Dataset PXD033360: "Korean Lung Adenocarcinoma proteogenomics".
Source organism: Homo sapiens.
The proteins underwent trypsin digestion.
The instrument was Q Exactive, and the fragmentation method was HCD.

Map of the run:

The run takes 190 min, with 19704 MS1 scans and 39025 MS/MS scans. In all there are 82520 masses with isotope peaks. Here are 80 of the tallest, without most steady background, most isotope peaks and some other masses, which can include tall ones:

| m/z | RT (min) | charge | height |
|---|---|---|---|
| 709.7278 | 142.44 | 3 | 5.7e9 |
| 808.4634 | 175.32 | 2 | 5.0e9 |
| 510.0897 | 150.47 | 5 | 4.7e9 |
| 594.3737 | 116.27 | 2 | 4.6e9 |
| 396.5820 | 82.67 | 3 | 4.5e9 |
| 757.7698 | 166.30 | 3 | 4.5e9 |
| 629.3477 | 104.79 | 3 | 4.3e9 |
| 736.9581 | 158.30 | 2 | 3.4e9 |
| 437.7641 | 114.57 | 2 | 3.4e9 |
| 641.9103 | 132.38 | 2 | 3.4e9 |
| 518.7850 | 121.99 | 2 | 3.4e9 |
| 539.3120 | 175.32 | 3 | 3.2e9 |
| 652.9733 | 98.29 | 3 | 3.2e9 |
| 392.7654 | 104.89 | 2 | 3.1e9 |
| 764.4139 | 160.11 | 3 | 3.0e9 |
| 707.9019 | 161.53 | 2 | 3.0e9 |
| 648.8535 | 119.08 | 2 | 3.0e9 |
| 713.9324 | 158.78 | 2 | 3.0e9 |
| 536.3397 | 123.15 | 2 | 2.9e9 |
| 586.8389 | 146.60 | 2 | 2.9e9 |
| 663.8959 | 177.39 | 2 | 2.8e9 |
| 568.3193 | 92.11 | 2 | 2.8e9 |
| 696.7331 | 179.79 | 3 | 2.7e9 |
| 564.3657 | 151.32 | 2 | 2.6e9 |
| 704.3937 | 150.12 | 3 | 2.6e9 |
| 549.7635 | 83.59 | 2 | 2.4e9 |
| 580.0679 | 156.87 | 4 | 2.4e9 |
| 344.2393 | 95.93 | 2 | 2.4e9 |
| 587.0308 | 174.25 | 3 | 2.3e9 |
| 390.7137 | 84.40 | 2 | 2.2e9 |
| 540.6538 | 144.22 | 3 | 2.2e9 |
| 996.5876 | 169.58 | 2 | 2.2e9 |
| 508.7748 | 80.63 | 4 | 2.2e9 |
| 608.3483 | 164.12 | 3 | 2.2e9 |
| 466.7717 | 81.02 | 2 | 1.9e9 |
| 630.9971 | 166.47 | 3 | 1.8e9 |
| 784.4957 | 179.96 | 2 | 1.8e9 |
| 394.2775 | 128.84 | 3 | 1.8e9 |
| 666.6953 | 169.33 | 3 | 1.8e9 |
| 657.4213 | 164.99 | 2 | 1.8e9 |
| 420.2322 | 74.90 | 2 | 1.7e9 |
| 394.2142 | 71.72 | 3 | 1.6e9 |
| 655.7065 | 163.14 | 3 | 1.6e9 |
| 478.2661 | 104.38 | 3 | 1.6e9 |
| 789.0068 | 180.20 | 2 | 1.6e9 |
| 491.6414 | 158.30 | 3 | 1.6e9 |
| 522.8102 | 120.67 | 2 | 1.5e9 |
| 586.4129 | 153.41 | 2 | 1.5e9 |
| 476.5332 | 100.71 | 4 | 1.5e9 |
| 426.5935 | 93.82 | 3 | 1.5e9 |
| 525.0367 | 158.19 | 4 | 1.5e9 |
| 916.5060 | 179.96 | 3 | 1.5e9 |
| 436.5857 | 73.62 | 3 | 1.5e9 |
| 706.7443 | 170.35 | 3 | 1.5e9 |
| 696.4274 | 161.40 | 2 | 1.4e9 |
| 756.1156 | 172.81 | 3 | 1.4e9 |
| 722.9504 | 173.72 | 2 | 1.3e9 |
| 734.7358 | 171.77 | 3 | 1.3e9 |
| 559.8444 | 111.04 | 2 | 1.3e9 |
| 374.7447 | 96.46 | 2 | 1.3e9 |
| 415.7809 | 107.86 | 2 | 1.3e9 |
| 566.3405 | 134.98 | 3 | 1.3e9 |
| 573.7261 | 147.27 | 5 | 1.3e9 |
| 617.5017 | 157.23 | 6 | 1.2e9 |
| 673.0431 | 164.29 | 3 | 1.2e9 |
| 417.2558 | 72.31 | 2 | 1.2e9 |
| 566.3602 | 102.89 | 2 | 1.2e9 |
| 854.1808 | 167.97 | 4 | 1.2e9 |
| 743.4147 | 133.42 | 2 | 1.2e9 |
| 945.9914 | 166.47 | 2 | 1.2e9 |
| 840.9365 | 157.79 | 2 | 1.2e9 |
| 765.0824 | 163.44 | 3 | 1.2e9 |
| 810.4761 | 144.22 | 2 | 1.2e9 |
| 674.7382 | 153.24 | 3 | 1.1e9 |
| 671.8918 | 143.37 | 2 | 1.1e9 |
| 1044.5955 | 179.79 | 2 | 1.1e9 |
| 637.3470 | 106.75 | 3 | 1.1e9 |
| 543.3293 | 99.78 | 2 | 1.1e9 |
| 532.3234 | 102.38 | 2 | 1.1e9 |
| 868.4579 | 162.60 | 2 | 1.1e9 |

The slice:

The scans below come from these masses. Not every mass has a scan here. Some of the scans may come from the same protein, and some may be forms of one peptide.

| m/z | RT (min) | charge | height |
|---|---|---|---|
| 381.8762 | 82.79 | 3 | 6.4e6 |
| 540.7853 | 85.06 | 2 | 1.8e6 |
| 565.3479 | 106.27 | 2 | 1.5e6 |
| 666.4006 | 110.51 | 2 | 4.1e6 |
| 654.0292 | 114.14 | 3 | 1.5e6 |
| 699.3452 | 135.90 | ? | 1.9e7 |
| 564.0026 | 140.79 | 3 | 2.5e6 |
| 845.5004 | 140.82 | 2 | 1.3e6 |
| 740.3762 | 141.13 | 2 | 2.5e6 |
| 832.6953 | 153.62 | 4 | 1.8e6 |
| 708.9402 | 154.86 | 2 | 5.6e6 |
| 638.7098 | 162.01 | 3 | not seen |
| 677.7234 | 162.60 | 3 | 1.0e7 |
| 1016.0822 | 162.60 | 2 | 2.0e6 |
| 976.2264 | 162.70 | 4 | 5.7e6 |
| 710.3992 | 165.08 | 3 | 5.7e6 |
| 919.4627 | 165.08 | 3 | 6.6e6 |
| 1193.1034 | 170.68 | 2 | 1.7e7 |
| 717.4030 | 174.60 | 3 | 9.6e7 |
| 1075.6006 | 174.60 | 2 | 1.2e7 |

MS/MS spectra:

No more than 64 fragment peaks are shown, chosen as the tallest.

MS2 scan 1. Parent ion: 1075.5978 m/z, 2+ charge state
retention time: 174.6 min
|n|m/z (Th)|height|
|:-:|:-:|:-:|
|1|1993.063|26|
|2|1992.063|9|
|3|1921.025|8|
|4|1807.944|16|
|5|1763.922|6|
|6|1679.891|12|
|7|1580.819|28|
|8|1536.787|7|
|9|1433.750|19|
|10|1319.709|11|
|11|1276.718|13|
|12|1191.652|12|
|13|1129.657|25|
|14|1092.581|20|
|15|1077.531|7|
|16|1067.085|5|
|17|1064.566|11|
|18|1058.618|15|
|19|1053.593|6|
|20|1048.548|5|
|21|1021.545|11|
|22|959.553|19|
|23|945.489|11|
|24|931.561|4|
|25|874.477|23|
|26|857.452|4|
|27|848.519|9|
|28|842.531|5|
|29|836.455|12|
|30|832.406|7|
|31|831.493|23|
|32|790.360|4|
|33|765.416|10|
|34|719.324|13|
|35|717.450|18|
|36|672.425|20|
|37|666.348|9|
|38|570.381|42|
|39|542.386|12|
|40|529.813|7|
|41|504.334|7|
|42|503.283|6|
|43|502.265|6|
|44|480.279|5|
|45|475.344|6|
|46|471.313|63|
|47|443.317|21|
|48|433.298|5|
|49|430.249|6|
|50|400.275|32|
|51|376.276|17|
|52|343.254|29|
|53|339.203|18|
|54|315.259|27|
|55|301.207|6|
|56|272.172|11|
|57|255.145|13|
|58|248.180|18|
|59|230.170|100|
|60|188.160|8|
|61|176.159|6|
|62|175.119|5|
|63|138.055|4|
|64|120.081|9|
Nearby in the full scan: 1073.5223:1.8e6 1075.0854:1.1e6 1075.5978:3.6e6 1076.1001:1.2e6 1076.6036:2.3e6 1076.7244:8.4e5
Leading candidate: [TMT6plex]-LGAVFNQVAFPLQYTPR
Estimated confidence: 99%
Not ruled out: n/a
From: Splicing factor 3B subunit 3 (SF3B3, Q15393)
Interpreted peaks: 120.081: Imm-F | 175.119: y_1 | 230.170: whole tag | 255.145: y_2-NH3 | 272.172: y_2 | 315.259: a_1 | 339.203: PLQ internal | 343.254: b_1 | 400.275: b_2 | 443.317: a_3 | 471.313: b_3 | 502.265: PLQY internal | 542.386: a_4 | 570.381: b_4 | 717.450: b_5 | 831.493: b_6 | 857.452: y_7-NH3 | 874.477: y_7 | 931.561: a_7 | 959.553: b_7 | 1021.545: y_8 | 1058.618: b_8 | 1067.085: precursor-NH3^2 | 1092.581: y_9 | 1129.657: b_9 | 1191.652: y_10 | 1276.718: b_10 | 1319.709: y_11 | 1433.750: y_12 | 1580.819: y_13 | 1679.891: y_14 | 1807.944: y_16

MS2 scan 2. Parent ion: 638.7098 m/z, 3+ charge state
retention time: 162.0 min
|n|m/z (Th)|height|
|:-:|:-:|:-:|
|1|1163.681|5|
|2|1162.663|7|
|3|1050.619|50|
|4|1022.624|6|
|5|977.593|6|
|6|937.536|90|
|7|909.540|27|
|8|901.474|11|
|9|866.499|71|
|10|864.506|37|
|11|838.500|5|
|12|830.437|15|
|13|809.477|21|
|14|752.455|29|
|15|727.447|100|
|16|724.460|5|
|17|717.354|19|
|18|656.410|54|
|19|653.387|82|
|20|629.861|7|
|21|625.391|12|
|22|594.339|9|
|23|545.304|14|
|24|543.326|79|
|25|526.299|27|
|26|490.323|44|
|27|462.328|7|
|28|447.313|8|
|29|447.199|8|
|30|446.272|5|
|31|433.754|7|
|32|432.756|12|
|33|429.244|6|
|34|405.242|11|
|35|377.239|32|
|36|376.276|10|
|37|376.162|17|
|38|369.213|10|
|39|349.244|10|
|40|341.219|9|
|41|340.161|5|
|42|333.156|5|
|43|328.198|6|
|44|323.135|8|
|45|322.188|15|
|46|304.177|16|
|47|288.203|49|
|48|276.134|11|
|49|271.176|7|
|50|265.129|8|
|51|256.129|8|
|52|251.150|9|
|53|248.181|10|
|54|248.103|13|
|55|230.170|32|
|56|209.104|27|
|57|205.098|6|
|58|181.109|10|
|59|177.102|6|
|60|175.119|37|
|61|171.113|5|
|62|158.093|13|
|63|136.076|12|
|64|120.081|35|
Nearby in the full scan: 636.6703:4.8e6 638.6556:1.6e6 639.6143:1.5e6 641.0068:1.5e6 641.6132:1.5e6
Leading candidate: [TMT6plex]-FLYVGGALHALPTGLR
Estimated confidence: 99%
Not ruled out: n/a
From: Protoporphyrinogen oxidase (PPOX, P50336)
Interpreted peaks: 120.081: Imm-F | 136.076: Imm-Y | 158.093: y_1-NH3 | 171.113: GL internal | 175.119: y_1 | 181.109: HA-CO internal | 209.104: HA internal | 230.170: whole tag | 251.150: LH internal | 256.129: PTG internal | 271.176: y_2-NH3 | 288.203: y_2 | 322.188: ALH internal | 328.198: y_3-NH3 | 349.244: a_1 | 369.213: LPTG internal | 377.239: b_1 | 429.244: y_4-NH3 | 432.756: y_8^2 | 446.272: y_4 | 462.328: a_2 | 490.323: b_2 | 526.299: y_5-NH3 | 543.326: y_5 | 594.339: b_9^2 | 625.391: a_3 | 629.861: b_10^2 | 653.387: b_3 | 656.410: y_6 | 724.460: a_4 | 727.447: y_7 | 752.455: b_4 | 809.477: b_5 | 838.500: a_6 | 864.506: y_8 | 866.499: b_6 | 909.540: a_7 | 937.536: b_7 | 977.593: y_9 | 1022.624: a_8 | 1050.619: b_8 | 1162.663: y_12

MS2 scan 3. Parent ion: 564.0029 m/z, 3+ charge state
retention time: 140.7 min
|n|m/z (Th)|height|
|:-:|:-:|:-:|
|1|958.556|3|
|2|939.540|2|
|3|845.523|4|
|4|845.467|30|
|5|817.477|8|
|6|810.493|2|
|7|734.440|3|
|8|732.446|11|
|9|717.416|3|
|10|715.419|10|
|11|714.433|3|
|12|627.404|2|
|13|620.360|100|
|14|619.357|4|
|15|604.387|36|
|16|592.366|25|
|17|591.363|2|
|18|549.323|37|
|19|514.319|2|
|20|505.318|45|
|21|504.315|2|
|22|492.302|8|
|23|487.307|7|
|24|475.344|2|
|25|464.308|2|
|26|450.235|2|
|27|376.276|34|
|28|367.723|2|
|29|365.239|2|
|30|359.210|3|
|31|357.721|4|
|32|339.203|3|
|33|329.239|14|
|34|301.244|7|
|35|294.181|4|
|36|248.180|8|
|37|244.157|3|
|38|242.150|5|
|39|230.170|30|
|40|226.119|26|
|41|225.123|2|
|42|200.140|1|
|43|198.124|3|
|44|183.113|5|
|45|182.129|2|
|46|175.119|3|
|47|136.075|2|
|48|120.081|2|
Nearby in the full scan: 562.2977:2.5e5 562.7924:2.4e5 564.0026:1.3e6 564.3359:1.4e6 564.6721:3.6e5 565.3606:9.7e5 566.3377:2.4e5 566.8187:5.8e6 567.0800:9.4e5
Leading candidate: [TMT6plex]-VYGAPQLQVEK[TMT6plex]
Estimated confidence: 99%
Not ruled out: n/a
From: Alpha-1,3-mannosyl-glycoprotein 2-beta-N-acetylglucosaminyltransferase (MGAT1, P26572)
Interpreted peaks: 136.075: Imm-Y | 198.124: PQ-CO internal | 226.119: PQ internal | 230.170: whole tag | 242.150: QL internal | 244.157: y_2-H2O^2 | 294.181: y_3-NH3^2 | 301.244: a_1 | 329.239: b_1 | 339.203: PQL internal | 357.721: y_4-H2O^2 | 376.276: y_1 | 464.308: a_2 | 487.307: y_2-H2O | 492.302: b_2 | 505.318: y_2 | 549.323: b_3 | 592.366: a_4 | 604.387: y_3 | 620.360: b_4 | 714.433: y_4-H2O | 715.419: y_4-NH3 | 717.416: b_5 | 732.446: y_4 | 817.477: a_6 | 845.467: b_6 | 845.523: y_5 | 958.556: b_7

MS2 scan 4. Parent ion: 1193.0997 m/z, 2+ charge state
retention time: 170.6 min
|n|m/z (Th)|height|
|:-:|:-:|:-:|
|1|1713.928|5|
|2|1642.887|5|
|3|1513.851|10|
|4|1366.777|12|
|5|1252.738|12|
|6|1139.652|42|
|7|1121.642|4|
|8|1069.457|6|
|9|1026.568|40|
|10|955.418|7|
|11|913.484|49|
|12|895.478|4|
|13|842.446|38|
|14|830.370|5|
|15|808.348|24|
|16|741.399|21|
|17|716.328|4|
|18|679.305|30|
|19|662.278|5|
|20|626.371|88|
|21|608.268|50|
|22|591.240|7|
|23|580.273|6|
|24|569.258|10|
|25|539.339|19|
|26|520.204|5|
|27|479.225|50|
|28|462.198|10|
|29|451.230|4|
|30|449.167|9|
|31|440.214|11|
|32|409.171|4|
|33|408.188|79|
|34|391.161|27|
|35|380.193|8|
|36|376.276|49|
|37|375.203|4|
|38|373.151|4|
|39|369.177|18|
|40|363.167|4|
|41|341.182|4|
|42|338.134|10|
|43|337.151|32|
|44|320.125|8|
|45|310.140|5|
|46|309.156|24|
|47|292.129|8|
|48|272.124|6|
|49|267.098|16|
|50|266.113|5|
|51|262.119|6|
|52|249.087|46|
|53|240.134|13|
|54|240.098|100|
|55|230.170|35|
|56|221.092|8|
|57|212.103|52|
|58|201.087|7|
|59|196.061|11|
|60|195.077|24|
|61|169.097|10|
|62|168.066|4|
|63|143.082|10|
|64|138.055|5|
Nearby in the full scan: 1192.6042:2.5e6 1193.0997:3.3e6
Leading candidate: [Acetyl]-M[Oxidation]NPAAEAEFNILLATDSYK[TMT6plex]
Estimated confidence: 99%
Not ruled out: n/a
From: Nicotinamide phosphoribosyltransferase (NAMPT, P43490)
Interpreted peaks: 230.170: whole tag | 240.098: b_2-CH4SO | 240.134: PAA internal | 272.124: AAE internal | 337.151: b_3-CH4SO | 369.177: PAAE internal | 373.151: a_3 | 375.203: FNI internal | 376.276: y_1 | 391.161: EFN internal | 408.188: b_4-CH4SO | 440.214: PAAEA internal | 462.198: AEFN internal | 479.225: b_5-CH4SO | 539.339: y_2 | 569.258: PAAEAE internal | 608.268: b_6-CH4SO | 626.371: y_3 | 679.305: b_7-CH4SO | 741.399: y_4 | 808.348: b_8-CH4SO | 842.446: y_5 | 895.478: y_6-H2O | 913.484: y_6 | 955.418: b_9-CH4SO | 1026.568: y_7 | 1069.457: b_10-CH4SO | 1121.642: y_8-H2O | 1139.652: y_8 | 1252.738: y_9 | 1366.777: y_10 | 1513.851: y_11 | 1642.887: y_12 | 1713.928: y_13

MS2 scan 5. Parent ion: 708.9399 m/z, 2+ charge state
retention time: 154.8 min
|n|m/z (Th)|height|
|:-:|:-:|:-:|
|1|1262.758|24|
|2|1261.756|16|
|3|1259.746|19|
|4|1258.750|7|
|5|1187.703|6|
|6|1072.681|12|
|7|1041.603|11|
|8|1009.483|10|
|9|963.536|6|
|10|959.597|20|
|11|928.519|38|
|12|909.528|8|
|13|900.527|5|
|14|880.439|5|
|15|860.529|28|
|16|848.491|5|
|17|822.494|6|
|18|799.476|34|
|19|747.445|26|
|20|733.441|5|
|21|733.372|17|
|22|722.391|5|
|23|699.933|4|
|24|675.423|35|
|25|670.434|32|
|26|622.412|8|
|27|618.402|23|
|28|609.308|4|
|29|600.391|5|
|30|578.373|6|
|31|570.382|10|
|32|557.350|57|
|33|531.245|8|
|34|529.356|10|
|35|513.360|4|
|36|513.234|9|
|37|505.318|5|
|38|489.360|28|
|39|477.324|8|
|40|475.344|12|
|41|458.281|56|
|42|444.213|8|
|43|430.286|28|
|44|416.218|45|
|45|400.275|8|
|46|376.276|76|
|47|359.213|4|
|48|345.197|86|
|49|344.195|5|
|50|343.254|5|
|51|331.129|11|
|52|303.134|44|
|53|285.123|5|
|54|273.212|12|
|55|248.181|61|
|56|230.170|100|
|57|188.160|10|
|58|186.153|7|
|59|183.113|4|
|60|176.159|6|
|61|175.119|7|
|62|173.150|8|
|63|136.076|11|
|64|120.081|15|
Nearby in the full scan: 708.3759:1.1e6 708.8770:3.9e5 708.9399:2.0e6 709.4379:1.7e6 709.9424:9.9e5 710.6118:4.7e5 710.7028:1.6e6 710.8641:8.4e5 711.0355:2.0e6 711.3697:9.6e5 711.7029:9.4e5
Leading candidate: [TMT6plex]-DIVLEEIK[TMT6plex]
Estimated confidence: 99%
Not ruled out: n/a
From: Molybdenum cofactor biosynthesis protein 1 (MOCS1, Q9NZB8)
Interpreted peaks: 230.170: whole tag | 345.197: b_1 | 376.276: y_1 | 430.286: a_2 | 458.281: b_2 | 489.360: y_2 | 529.356: a_3 | 557.350: b_3 | 600.391: y_3-H2O | 618.402: y_3 | 670.434: b_4 | 699.933: precursor-H2O^2 | 747.445: y_4 | 799.476: b_5 | 860.529: y_5 | 900.527: a_6 | 928.519: b_6 | 959.597: y_6 | 1041.603: b_7 | 1072.681: y_7

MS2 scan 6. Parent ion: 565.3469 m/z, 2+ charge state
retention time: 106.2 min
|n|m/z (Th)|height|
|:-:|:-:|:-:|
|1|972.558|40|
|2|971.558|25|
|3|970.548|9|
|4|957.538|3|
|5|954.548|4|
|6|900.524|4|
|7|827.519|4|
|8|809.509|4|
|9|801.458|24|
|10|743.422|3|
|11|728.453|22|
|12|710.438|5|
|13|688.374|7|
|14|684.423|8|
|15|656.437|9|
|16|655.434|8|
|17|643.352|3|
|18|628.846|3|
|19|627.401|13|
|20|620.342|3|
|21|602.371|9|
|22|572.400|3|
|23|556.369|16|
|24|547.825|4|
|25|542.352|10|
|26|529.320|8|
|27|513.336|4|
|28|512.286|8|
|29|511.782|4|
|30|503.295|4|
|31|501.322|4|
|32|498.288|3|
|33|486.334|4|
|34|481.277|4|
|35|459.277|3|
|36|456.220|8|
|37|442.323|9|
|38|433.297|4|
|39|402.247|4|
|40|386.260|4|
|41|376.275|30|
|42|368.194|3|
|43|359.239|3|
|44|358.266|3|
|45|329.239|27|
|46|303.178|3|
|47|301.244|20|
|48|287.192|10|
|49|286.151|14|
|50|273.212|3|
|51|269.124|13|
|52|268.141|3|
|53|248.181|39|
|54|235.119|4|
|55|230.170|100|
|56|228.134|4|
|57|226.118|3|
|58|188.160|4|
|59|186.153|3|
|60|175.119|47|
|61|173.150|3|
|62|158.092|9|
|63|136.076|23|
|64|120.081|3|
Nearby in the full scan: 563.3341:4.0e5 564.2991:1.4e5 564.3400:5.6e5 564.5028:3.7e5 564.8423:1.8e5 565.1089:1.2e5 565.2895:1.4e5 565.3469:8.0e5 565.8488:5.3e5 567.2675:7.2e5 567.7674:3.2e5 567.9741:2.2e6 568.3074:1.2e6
Leading candidate: [TMT6plex]-VLNATVQR
Estimated confidence: 99%
Not ruled out: n/a
From: Probable E3 ubiquitin-protein ligase HECTD4 (HECTD4, Q9Y4D8)
Interpreted peaks: 158.092: y_1-NH3 | 175.119: y_1 | 230.170: whole tag | 286.151: y_2-NH3 | 301.244: a_1 | 303.178: y_2 | 329.239: b_1 | 402.247: y_3 | 442.323: b_2 | 503.295: y_4 | 556.369: b_3 | 627.401: b_4 | 688.374: y_6 | 710.438: b_5-H2O | 728.453: b_5 | 801.458: y_7 | 809.509: b_6-H2O | 827.519: b_6

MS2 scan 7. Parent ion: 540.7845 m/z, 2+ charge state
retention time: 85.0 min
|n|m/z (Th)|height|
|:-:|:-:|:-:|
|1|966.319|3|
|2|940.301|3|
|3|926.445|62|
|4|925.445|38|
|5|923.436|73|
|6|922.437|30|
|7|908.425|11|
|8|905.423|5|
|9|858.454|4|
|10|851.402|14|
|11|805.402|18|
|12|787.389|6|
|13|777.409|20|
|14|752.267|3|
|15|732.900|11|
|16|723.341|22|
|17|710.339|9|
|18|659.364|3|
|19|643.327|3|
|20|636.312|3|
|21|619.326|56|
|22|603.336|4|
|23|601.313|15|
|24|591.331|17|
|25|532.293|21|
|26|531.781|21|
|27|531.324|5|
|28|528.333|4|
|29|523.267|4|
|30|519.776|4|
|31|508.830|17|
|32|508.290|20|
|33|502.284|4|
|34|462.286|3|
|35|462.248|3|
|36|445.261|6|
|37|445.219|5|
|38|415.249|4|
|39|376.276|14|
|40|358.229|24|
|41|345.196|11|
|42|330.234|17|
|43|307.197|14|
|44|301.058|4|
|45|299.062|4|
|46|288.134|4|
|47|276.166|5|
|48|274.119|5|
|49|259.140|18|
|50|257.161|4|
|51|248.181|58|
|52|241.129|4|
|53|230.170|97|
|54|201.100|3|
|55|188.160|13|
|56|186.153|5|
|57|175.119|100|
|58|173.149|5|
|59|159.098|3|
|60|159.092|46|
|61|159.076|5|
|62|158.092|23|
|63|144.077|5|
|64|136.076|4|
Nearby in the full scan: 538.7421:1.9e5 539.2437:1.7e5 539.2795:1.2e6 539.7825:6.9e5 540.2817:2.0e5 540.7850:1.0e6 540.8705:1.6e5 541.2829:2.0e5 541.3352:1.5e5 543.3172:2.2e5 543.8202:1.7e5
Leading candidate: [TMT6plex]-QSSSWTR
Estimated confidence: 99%
Not ruled out: n/a
From: Bcl2-associated agonist of cell death (BAD, Q92934)
Interpreted peaks: 158.092: y_1-NH3 | 159.092: Imm-W | 159.098: y_1-NH3 M+1 | 175.119: y_1 | 230.170: whole tag | 259.140: y_2-NH3 | 276.166: y_2 | 330.234: a_1 | 358.229: b_1 | 445.219: y_3-NH3 | 445.261: b_2 | 462.248: y_3 | 531.781: precursor-H2O^2 | 532.293: b_3 | 591.331: a_4 | 601.313: b_4-H2O | 619.326: b_4 | 636.312: y_5 | 723.341: y_6 | 777.409: a_5 | 787.389: b_5-H2O | 805.402: b_5

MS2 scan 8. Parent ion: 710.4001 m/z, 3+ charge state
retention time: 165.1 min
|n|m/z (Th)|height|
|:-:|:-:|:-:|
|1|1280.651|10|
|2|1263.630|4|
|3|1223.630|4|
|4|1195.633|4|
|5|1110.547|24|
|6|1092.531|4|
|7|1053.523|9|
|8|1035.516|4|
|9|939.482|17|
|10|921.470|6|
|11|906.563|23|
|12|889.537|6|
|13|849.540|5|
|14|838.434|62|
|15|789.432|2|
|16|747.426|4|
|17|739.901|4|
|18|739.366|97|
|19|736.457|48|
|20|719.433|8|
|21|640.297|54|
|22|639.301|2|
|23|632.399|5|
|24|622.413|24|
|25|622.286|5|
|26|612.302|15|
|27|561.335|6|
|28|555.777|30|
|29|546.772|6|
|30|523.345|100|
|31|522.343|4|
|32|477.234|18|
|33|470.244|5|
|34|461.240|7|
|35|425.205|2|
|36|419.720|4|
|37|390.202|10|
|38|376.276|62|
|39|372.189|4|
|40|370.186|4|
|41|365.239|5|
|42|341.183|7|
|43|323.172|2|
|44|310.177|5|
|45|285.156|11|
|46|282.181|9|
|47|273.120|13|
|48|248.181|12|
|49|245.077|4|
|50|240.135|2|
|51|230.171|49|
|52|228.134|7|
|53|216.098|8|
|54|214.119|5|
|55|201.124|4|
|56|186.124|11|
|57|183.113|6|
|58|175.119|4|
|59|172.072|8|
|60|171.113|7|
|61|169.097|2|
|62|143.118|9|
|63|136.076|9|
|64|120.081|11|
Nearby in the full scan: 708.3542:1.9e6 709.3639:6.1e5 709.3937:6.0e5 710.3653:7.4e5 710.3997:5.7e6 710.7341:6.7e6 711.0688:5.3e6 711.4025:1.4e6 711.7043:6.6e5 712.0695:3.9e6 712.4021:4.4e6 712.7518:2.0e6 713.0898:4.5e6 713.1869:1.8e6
Leading candidate: [TMT6plex]-C[Carbamidomethyl]SYVVTNGLGINVFK[TMT6plex]
Estimated confidence: 99%
Not ruled out: n/a
From: Nicotinamide phosphoribosyltransferase (NAMPT, P43490)
Interpreted peaks: 120.081: Imm-F | 136.076: Imm-Y | 143.118: GL-CO internal | 171.113: GL internal | 172.072: NG internal | 183.113: VT-H2O internal | 186.124: NV-CO internal | 201.124: VT internal | 214.119: NV internal | 216.098: TN internal | 228.134: IN internal | 230.171: whole tag | 273.120: TNG internal | 285.156: NGL internal | 372.189: VTNG internal | 376.276: y_1 | 390.202: b_1 | 477.234: b_2 | 523.345: y_2 | 612.302: a_3 | 622.286: b_3-H2O | 622.413: y_3 | 640.297: b_3 | 719.433: y_4-NH3 | 736.457: y_4 | 739.366: b_4 | 838.434: b_5 | 849.540: y_5 | 889.537: y_6-NH3 | 906.563: y_6 | 921.470: b_6-H2O | 939.482: b_6 | 1035.516: b_7-H2O | 1053.523: b_7 | 1092.531: b_8-H2O | 1110.547: b_8 | 1195.633: a_9 | 1223.630: b_9 | 1263.630: b_10-NH3 | 1280.651: b_10

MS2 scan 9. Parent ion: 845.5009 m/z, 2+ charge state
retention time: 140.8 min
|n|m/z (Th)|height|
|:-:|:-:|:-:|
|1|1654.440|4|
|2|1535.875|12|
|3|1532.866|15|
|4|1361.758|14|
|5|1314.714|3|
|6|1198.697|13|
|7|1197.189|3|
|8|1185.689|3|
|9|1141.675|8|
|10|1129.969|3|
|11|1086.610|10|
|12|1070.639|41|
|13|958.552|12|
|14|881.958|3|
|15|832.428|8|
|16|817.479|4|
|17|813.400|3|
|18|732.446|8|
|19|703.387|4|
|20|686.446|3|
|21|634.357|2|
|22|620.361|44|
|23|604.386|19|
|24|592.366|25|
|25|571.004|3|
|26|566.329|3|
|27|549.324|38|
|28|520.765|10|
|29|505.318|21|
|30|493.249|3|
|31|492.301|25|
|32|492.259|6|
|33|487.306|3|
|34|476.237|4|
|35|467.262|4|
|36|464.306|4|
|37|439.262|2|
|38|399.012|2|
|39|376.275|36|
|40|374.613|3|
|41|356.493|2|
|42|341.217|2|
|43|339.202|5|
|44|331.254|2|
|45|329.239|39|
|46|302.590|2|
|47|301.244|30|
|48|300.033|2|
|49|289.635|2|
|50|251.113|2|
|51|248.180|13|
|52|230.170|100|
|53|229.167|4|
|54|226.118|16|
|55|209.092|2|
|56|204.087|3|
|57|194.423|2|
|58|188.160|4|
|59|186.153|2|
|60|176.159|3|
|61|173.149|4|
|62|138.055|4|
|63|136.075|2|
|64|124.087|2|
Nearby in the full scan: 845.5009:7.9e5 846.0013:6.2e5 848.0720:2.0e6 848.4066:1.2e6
The same neutral mass as scan 3, in a different charge state and at about the same time. Recurring here: that scan's b_2, b_3, b_4, b_7, y_1, y_2, y_3 and y_4.
Leading candidate: [TMT6plex]-VYGAPQLQVEK[TMT6plex]
Estimated confidence: 99%
Not ruled out: n/a
From: Alpha-1,3-mannosyl-glycoprotein 2-beta-N-acetylglucosaminyltransferase (MGAT1, P26572)
Interpreted peaks: 136.075: Imm-Y | 226.118: PQ internal | 230.170: whole tag | 301.244: a_1 | 329.239: b_1 | 339.202: PQL internal | 341.217: LQV internal | 376.275: y_1 | 464.306: a_2 | 467.262: PQLQ internal | 487.306: y_2-H2O | 492.301: b_2 | 505.318: y_2 | 549.324: b_3 | 566.329: PQLQV internal | 592.366: a_4 | 604.386: y_3 | 620.361: b_4 | 732.446: y_4 | 958.552: b_7 | 1070.639: y_7 | 1086.610: b_8 | 1141.675: y_8 | 1185.689: b_9 | 1198.697: y_9 | 1314.714: b_10 | 1361.758: y_10

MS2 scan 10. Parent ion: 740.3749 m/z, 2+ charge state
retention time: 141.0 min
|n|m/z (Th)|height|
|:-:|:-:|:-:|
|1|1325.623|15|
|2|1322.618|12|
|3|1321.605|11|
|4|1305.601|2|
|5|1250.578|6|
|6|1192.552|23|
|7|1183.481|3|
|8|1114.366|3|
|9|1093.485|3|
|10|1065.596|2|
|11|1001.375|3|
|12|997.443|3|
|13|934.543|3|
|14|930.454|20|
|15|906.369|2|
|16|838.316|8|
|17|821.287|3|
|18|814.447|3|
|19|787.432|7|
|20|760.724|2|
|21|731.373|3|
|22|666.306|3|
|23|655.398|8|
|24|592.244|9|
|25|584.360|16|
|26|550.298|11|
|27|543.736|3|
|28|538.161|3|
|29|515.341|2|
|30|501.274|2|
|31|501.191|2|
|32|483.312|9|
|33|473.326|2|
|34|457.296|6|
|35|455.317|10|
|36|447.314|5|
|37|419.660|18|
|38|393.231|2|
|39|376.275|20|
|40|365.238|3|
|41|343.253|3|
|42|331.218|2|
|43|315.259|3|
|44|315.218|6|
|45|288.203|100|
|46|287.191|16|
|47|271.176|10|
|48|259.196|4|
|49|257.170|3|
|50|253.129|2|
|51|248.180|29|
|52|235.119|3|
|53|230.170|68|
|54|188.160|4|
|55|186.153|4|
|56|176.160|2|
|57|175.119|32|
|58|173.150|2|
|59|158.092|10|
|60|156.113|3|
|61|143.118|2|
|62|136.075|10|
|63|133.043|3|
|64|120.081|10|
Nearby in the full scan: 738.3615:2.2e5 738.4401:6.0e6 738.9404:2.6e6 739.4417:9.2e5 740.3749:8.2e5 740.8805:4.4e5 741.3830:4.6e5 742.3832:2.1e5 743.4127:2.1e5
Leading candidate: [TMT6plex]-GPVTAC[Carbamidomethyl]DFDLR
Estimated confidence: 99%
Not ruled out: n/a
From: Dedicator of cytokinesis protein 8 (DOCK8, Q8NF50)
Interpreted peaks: 120.081: Imm-F | 133.043: Imm-C(cam) | 158.092: y_1-NH3 | 175.119: y_1 | 230.170: whole tag | 259.196: a_1 | 271.176: y_2-NH3 | 287.191: b_1 | 288.203: y_2 | 455.317: a_3 | 483.312: b_3 | 538.161: C[Carbamidomethyl]DFD internal | 550.298: y_4 | 584.360: b_4 | 655.398: b_5 | 731.373: precursor-H2O^2 | 930.454: b_7 | 997.443: y_8 | 1192.552: b_9

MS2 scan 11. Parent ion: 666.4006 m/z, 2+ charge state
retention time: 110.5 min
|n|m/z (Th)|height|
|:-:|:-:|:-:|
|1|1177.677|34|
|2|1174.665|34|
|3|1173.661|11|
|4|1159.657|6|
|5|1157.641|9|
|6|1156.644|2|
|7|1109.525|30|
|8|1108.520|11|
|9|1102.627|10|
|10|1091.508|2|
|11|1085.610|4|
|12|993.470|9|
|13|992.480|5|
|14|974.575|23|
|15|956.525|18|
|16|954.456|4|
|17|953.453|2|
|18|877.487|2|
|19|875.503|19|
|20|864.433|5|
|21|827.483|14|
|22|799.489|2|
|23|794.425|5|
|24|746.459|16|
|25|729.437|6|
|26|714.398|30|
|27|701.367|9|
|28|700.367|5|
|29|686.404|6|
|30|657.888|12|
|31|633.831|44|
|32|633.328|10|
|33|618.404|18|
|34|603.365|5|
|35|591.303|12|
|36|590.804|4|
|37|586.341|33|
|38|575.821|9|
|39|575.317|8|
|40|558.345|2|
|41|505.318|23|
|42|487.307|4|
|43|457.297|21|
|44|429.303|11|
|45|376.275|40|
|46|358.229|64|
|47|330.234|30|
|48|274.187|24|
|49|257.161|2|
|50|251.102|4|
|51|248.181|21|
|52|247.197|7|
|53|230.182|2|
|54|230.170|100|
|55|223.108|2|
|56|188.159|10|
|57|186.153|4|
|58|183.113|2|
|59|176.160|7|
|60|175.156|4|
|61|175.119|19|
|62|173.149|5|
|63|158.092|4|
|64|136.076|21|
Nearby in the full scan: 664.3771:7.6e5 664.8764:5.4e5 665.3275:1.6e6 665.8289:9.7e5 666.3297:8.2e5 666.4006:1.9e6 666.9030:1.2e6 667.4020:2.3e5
Leading candidate: [TMT6plex]-QVEQLEK[TMT6plex]
Estimated confidence: 99%
Not ruled out: n/a
From: Eukaryotic translation initiation factor 3 subunit A (EIF3A, Q14152)
Interpreted peaks: 230.170: whole tag | 330.234: a_1 | 358.229: b_1 | 376.275: y_1 | 429.303: a_2 | 457.297: b_2 | 487.307: y_2-H2O | 505.318: y_2 | 558.345: a_3 | 586.341: b_3 | 618.404: y_3 | 657.888: precursor-NH3^2 | 686.404: a_4 | 714.398: b_4 | 729.437: y_4-NH3 | 746.459: y_4 | 799.489: a_5 | 827.483: b_5 | 875.503: y_5 | 956.525: b_6 | 974.575: y_6

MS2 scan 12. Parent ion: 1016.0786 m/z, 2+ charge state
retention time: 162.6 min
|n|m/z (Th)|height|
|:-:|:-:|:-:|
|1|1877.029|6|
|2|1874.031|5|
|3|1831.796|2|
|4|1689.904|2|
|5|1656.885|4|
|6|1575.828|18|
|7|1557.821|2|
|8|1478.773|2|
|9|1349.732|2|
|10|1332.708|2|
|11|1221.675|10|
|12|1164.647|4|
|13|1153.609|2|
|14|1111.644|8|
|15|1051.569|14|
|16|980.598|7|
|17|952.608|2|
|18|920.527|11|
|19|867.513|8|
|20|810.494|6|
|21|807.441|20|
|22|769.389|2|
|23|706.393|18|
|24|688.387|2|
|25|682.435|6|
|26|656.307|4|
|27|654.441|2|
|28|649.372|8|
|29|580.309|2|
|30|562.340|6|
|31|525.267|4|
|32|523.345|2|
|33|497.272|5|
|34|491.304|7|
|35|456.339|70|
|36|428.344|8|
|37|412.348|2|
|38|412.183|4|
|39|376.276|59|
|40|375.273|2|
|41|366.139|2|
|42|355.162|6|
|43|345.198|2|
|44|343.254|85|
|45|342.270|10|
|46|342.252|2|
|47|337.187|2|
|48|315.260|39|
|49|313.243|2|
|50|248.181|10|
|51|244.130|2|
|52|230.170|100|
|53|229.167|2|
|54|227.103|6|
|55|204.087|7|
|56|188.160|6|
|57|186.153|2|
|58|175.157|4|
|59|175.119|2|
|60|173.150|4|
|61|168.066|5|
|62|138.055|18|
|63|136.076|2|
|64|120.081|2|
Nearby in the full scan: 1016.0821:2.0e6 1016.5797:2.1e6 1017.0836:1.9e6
Leading candidate: [TMT6plex]-ILPEQGLMLTGSADK[TMT6plex]
Estimated confidence: 99%
Not ruled out: n/a
From: Phospholipase A-2-activating protein (PLAA, Q9Y263)
Interpreted peaks: 227.103: PE internal | 230.170: whole tag | 315.260: a_1 | 343.254: b_1 | 355.162: PEQ internal | 376.276: y_1 | 412.183: PEQG internal | 428.344: a_2 | 456.339: b_2 | 491.304: y_2 | 525.267: PEQGL internal | 562.340: y_3 | 649.372: y_4 | 654.441: a_4 | 656.307: PEQGLM internal | 682.435: b_4 | 688.387: y_5-H2O | 706.393: y_5 | 807.441: y_6 | 810.494: b_5 | 867.513: b_6 | 920.527: y_7 | 952.608: a_7 | 980.598: b_7 | 1051.569: y_8 | 1111.644: b_8 | 1164.647: y_9 | 1221.675: y_10 | 1332.708: y_11-NH3 | 1349.732: y_11 | 1478.773: y_12 | 1557.821: y_13-H2O | 1575.828: y_13

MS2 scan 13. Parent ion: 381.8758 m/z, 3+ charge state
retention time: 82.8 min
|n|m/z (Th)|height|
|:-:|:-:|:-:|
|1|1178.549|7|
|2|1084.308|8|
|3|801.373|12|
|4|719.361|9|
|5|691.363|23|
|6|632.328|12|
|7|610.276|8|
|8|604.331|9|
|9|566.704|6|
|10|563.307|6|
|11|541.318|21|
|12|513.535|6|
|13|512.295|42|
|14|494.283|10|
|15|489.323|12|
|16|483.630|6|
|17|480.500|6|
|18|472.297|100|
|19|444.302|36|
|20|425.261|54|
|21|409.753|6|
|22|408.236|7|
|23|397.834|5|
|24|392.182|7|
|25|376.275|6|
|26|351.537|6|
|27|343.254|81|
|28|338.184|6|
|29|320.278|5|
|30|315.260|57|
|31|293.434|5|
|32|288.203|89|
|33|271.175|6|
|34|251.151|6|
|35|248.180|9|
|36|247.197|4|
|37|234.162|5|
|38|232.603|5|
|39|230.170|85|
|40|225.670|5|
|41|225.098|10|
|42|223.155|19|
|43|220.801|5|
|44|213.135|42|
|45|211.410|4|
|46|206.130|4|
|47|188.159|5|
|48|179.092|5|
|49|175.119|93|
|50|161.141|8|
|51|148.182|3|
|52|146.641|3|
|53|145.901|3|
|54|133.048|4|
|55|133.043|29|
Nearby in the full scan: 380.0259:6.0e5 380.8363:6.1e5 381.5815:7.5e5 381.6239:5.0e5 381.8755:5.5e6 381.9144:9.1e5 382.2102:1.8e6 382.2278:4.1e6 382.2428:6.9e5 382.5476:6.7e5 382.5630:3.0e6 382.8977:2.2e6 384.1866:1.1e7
Leading candidate: [TMT6plex]-IEC[Carbamidomethyl]SHIR
Estimated confidence: 99%
Not ruled out: n/a
From: Nucleolar protein 16 (NOP16, Q9Y3C1)
Interpreted peaks: 133.043: Imm-C(cam) | 175.119: y_1 | 213.135: y_3^2 | 223.155: HI-CO internal | 225.098: SH internal | 230.170: whole tag | 251.151: HI internal | 271.175: y_2-NH3 | 288.203: y_2 | 315.260: a_1 | 338.184: SHI internal | 343.254: b_1 | 392.182: y_6-H2O^2 | 408.236: y_3-NH3 | 425.261: y_3 | 444.302: a_2 | 472.297: b_2 | 494.283: y_4-H2O | 512.295: y_4 | 604.331: a_3 | 632.328: b_3 | 691.363: a_4 | 719.361: b_4 | 801.373: y_6

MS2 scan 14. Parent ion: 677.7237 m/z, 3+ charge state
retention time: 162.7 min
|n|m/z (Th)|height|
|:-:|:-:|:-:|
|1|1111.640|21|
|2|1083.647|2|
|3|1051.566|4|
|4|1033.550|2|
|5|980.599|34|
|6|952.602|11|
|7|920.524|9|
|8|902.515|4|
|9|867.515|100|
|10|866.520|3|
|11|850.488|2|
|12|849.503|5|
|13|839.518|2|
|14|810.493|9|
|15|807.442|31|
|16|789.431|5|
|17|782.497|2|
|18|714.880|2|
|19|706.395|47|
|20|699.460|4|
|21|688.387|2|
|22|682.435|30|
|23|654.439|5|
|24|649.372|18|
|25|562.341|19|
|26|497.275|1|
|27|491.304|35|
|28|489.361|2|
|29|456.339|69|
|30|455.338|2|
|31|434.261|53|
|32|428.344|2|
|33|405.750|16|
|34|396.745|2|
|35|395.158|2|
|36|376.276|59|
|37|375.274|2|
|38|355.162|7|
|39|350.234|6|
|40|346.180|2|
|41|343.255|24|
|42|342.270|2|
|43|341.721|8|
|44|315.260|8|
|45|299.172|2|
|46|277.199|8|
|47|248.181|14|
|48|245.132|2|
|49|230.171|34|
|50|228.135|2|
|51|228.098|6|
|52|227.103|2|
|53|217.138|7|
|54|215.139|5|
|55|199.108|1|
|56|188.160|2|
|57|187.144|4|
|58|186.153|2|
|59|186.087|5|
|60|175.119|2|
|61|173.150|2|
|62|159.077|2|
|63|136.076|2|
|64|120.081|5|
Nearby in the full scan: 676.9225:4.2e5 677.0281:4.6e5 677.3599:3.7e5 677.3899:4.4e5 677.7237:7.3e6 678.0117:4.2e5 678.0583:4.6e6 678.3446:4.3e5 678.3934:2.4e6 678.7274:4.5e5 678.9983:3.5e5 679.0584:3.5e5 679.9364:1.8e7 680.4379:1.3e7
The same neutral mass as scan 12, in a different charge state and at about the same time. Shared peaks include that scan's y_1, y_2, y_3, y_4, y_5, y_6, y_7 and y_8.
Leading candidate: [TMT6plex]-ILPEQGLMLTGSADK[TMT6plex]
Estimated confidence: 99%
Not ruled out: n/a
From: Phospholipase A-2-activating protein (PLAA, Q9Y263)
Interpreted peaks: 159.077: TG internal | 186.087: QG internal | 187.144: LT-CO internal | 199.108: PE-CO internal | 215.139: LT internal | 217.138: LM-CO internal | 227.103: PE internal | 230.171: whole tag | 245.132: LM internal | 299.172: QGL internal | 315.260: a_1 | 343.255: b_1 | 346.180: MLT internal | 355.162: PEQ internal | 376.276: y_1 | 428.344: a_2 | 456.339: b_2 | 491.304: y_2 | 562.341: y_3 | 649.372: y_4 | 654.439: a_4 | 682.435: b_4 | 688.387: y_5-H2O | 706.395: y_5 | 782.497: a_5 | 789.431: y_6-H2O | 807.442: y_6 | 810.493: b_5 | 839.518: a_6 | 849.503: b_6-H2O | 850.488: b_6-NH3 | 867.515: b_6 | 902.515: y_7-H2O | 920.524: y_7 | 952.602: a_7 | 980.599: b_7 | 1033.550: y_8-H2O | 1051.566: y_8 | 1083.647: a_8 | 1111.640: b_8

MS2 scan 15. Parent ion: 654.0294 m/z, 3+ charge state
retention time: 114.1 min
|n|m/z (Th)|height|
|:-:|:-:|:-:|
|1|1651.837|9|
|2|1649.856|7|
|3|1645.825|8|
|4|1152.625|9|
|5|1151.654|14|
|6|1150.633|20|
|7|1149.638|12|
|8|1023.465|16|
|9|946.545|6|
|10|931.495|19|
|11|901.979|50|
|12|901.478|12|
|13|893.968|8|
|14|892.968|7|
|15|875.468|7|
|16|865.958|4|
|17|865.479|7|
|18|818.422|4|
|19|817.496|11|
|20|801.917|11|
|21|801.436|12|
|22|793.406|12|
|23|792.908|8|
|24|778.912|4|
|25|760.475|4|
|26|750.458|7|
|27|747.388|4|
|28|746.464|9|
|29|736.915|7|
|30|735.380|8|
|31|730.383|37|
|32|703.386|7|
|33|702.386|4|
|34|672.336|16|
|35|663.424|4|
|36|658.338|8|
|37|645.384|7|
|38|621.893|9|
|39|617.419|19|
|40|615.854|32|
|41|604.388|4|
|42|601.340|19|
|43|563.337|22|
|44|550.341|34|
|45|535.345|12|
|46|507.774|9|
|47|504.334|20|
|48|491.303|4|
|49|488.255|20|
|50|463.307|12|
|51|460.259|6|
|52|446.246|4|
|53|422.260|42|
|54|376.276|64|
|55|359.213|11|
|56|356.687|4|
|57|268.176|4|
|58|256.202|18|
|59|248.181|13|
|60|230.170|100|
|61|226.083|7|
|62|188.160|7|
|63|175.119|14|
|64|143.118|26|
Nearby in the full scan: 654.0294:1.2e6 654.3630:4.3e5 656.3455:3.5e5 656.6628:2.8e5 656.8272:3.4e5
Leading candidate: [TMT6plex]-EELEQREAELQK[TMT6plex]
Estimated confidence: 99%
Not ruled out: n/a
From: Eukaryotic translation initiation factor 3 subunit A (EIF3A, Q14152)
Interpreted peaks: 230.170: whole tag | 359.213: b_1 | 376.276: y_1 | 460.259: a_2 | 488.255: b_2 | 504.334: y_2 | 507.774: b_6^2 | 601.340: b_3 | 615.854: y_8^2 | 617.419: y_3 | 672.336: b_9^2 | 702.386: a_4 | 730.383: b_4 | 736.915: y_10^2 | 746.464: y_4 | 792.908: b_11^2 | 793.406: b_11^2 M+1 | 801.436: y_11^2 | 817.496: y_5 | 946.545: y_6

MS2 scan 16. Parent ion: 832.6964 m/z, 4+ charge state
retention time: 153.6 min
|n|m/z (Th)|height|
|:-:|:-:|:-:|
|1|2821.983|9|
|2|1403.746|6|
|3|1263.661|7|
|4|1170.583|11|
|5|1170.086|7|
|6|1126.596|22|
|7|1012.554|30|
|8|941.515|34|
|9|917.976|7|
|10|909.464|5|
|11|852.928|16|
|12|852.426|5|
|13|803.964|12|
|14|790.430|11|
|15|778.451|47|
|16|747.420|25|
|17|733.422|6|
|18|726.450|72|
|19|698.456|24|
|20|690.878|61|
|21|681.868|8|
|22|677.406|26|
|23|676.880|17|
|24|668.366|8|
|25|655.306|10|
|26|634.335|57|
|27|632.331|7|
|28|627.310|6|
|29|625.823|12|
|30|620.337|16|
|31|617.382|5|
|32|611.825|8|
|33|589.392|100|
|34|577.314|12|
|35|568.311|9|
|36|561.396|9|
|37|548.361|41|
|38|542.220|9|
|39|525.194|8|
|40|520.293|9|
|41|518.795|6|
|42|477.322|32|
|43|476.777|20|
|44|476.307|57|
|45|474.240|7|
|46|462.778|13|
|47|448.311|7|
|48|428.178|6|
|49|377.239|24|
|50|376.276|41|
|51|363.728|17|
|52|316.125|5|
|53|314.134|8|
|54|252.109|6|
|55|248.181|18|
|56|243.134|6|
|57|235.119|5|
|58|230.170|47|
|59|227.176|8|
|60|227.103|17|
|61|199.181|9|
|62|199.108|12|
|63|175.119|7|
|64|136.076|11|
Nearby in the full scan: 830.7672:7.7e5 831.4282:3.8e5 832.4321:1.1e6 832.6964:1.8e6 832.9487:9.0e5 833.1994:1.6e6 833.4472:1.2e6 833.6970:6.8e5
Leading candidate: [TMT6plex]-FVIHPESNNLIIIETDHNAYTEATK[TMT6plex]
Estimated confidence: 99%
Not ruled out: n/a
From: Splicing factor 3B subunit 3 (SF3B3, Q15393)
Interpreted peaks: 136.076: Imm-Y | 199.108: PE-CO internal | 199.181: LI-CO internal | 227.103: PE internal | 227.176: LI internal | 230.170: whole tag | 235.119: HP internal | 243.134: IE internal | 252.109: HN internal | 314.134: PES internal | 316.125: SNN internal | 363.728: b_4^2 | 376.276: y_1 | 377.239: b_1 | 428.178: PESN internal | 448.311: a_2 | 476.307: b_2 | 476.777: b_6^2 | 477.322: y_2 | 520.293: b_7^2 | 542.220: PESNN internal | 548.361: y_3 | 561.396: a_3 | 568.311: b_8-H2O^2 | 577.314: b_8^2 | 589.392: b_3 | 625.823: b_9-NH3^2 | 632.331: y_9^2 | 634.335: b_9^2 | 655.306: PESNNL internal | 677.406: y_4 | 681.868: b_10-H2O^2 | 690.878: b_10^2 | 698.456: a_4 | 726.450: b_4 | 747.420: b_11^2 | 778.451: y_5 | 803.964: b_12^2 | 852.426: y_13-H2O^2 | 909.464: y_14-NH3^2 | 917.976: y_14^2 | 941.515: y_6 | 1012.554: y_7 | 1126.596: y_8 | 1263.661: y_9

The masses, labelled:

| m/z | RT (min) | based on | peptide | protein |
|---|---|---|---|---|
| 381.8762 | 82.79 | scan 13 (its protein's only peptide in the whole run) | [TMT6plex]-IEC[Carbamidomethyl]SHIR | NOP16 (rests on one peptide) |
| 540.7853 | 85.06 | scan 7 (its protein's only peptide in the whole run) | [TMT6plex]-QSSSWTR | BAD (rests on one peptide) |
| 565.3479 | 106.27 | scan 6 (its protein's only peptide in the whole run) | [TMT6plex]-VLNATVQR | HECTD4 (rests on one peptide) |
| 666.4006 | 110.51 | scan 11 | [TMT6plex]-QVEQLEK[TMT6plex] | EIF3A |
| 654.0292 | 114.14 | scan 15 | [TMT6plex]-EELEQREAELQK[TMT6plex] | EIF3A |
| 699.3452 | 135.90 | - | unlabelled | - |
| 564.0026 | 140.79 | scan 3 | [TMT6plex]-VYGAPQLQVEK[TMT6plex] | MGAT1 |
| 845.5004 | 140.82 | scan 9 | [TMT6plex]-VYGAPQLQVEK[TMT6plex] | MGAT1 |
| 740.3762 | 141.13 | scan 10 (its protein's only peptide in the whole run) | [TMT6plex]-GPVTAC[Carbamidomethyl]DFDLR | DOCK8 (rests on one peptide) |
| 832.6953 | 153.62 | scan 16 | [TMT6plex]-FVIHPESNNLIIIETDHNAYTEATK[TMT6plex] | SF3B3 |
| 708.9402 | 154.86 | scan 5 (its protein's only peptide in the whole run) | [TMT6plex]-DIVLEEIK[TMT6plex] | MOCS1 (rests on one peptide) |
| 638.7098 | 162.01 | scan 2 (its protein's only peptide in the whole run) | [TMT6plex]-FLYVGGALHALPTGLR | PPOX (rests on one peptide) |
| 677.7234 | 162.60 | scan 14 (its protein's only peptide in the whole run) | [TMT6plex]-ILPEQGLMLTGSADK[TMT6plex] | PLAA (rests on one peptide) |
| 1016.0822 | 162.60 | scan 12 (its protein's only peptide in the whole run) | [TMT6plex]-ILPEQGLMLTGSADK[TMT6plex] | PLAA (rests on one peptide) |
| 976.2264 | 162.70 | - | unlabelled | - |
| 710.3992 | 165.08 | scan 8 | [TMT6plex]-C[Carbamidomethyl]SYVVTNGLGINVFK[TMT6plex] | NAMPT |
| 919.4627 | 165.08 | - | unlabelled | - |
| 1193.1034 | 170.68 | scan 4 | [Acetyl]-M[Oxidation]NPAAEAEFNILLATDSYK[TMT6plex] | NAMPT |
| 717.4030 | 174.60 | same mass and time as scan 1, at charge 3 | [TMT6plex]-LGAVFNQVAFPLQYTPR | SF3B3 |
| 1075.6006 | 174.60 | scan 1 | [TMT6plex]-LGAVFNQVAFPLQYTPR | SF3B3 |

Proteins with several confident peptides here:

- Scans 1 and 16: 2 peptides of Splicing factor 3B subunit 3 (SF3B3, Q15393). These scans cover residues 770-786 and 788-812 of its 1217 residues.
- Scans 4 and 8: 2 peptides of Nicotinamide phosphoribosyltransferase (NAMPT, P43490). These scans cover residues 1-19 and 401-415 of its 491 residues.
- Scans 11 and 15: 2 peptides of Eukaryotic translation initiation factor 3 subunit A (EIF3A, Q14152). These scans cover residues 592-603 and 673-679 of its 1382 residues.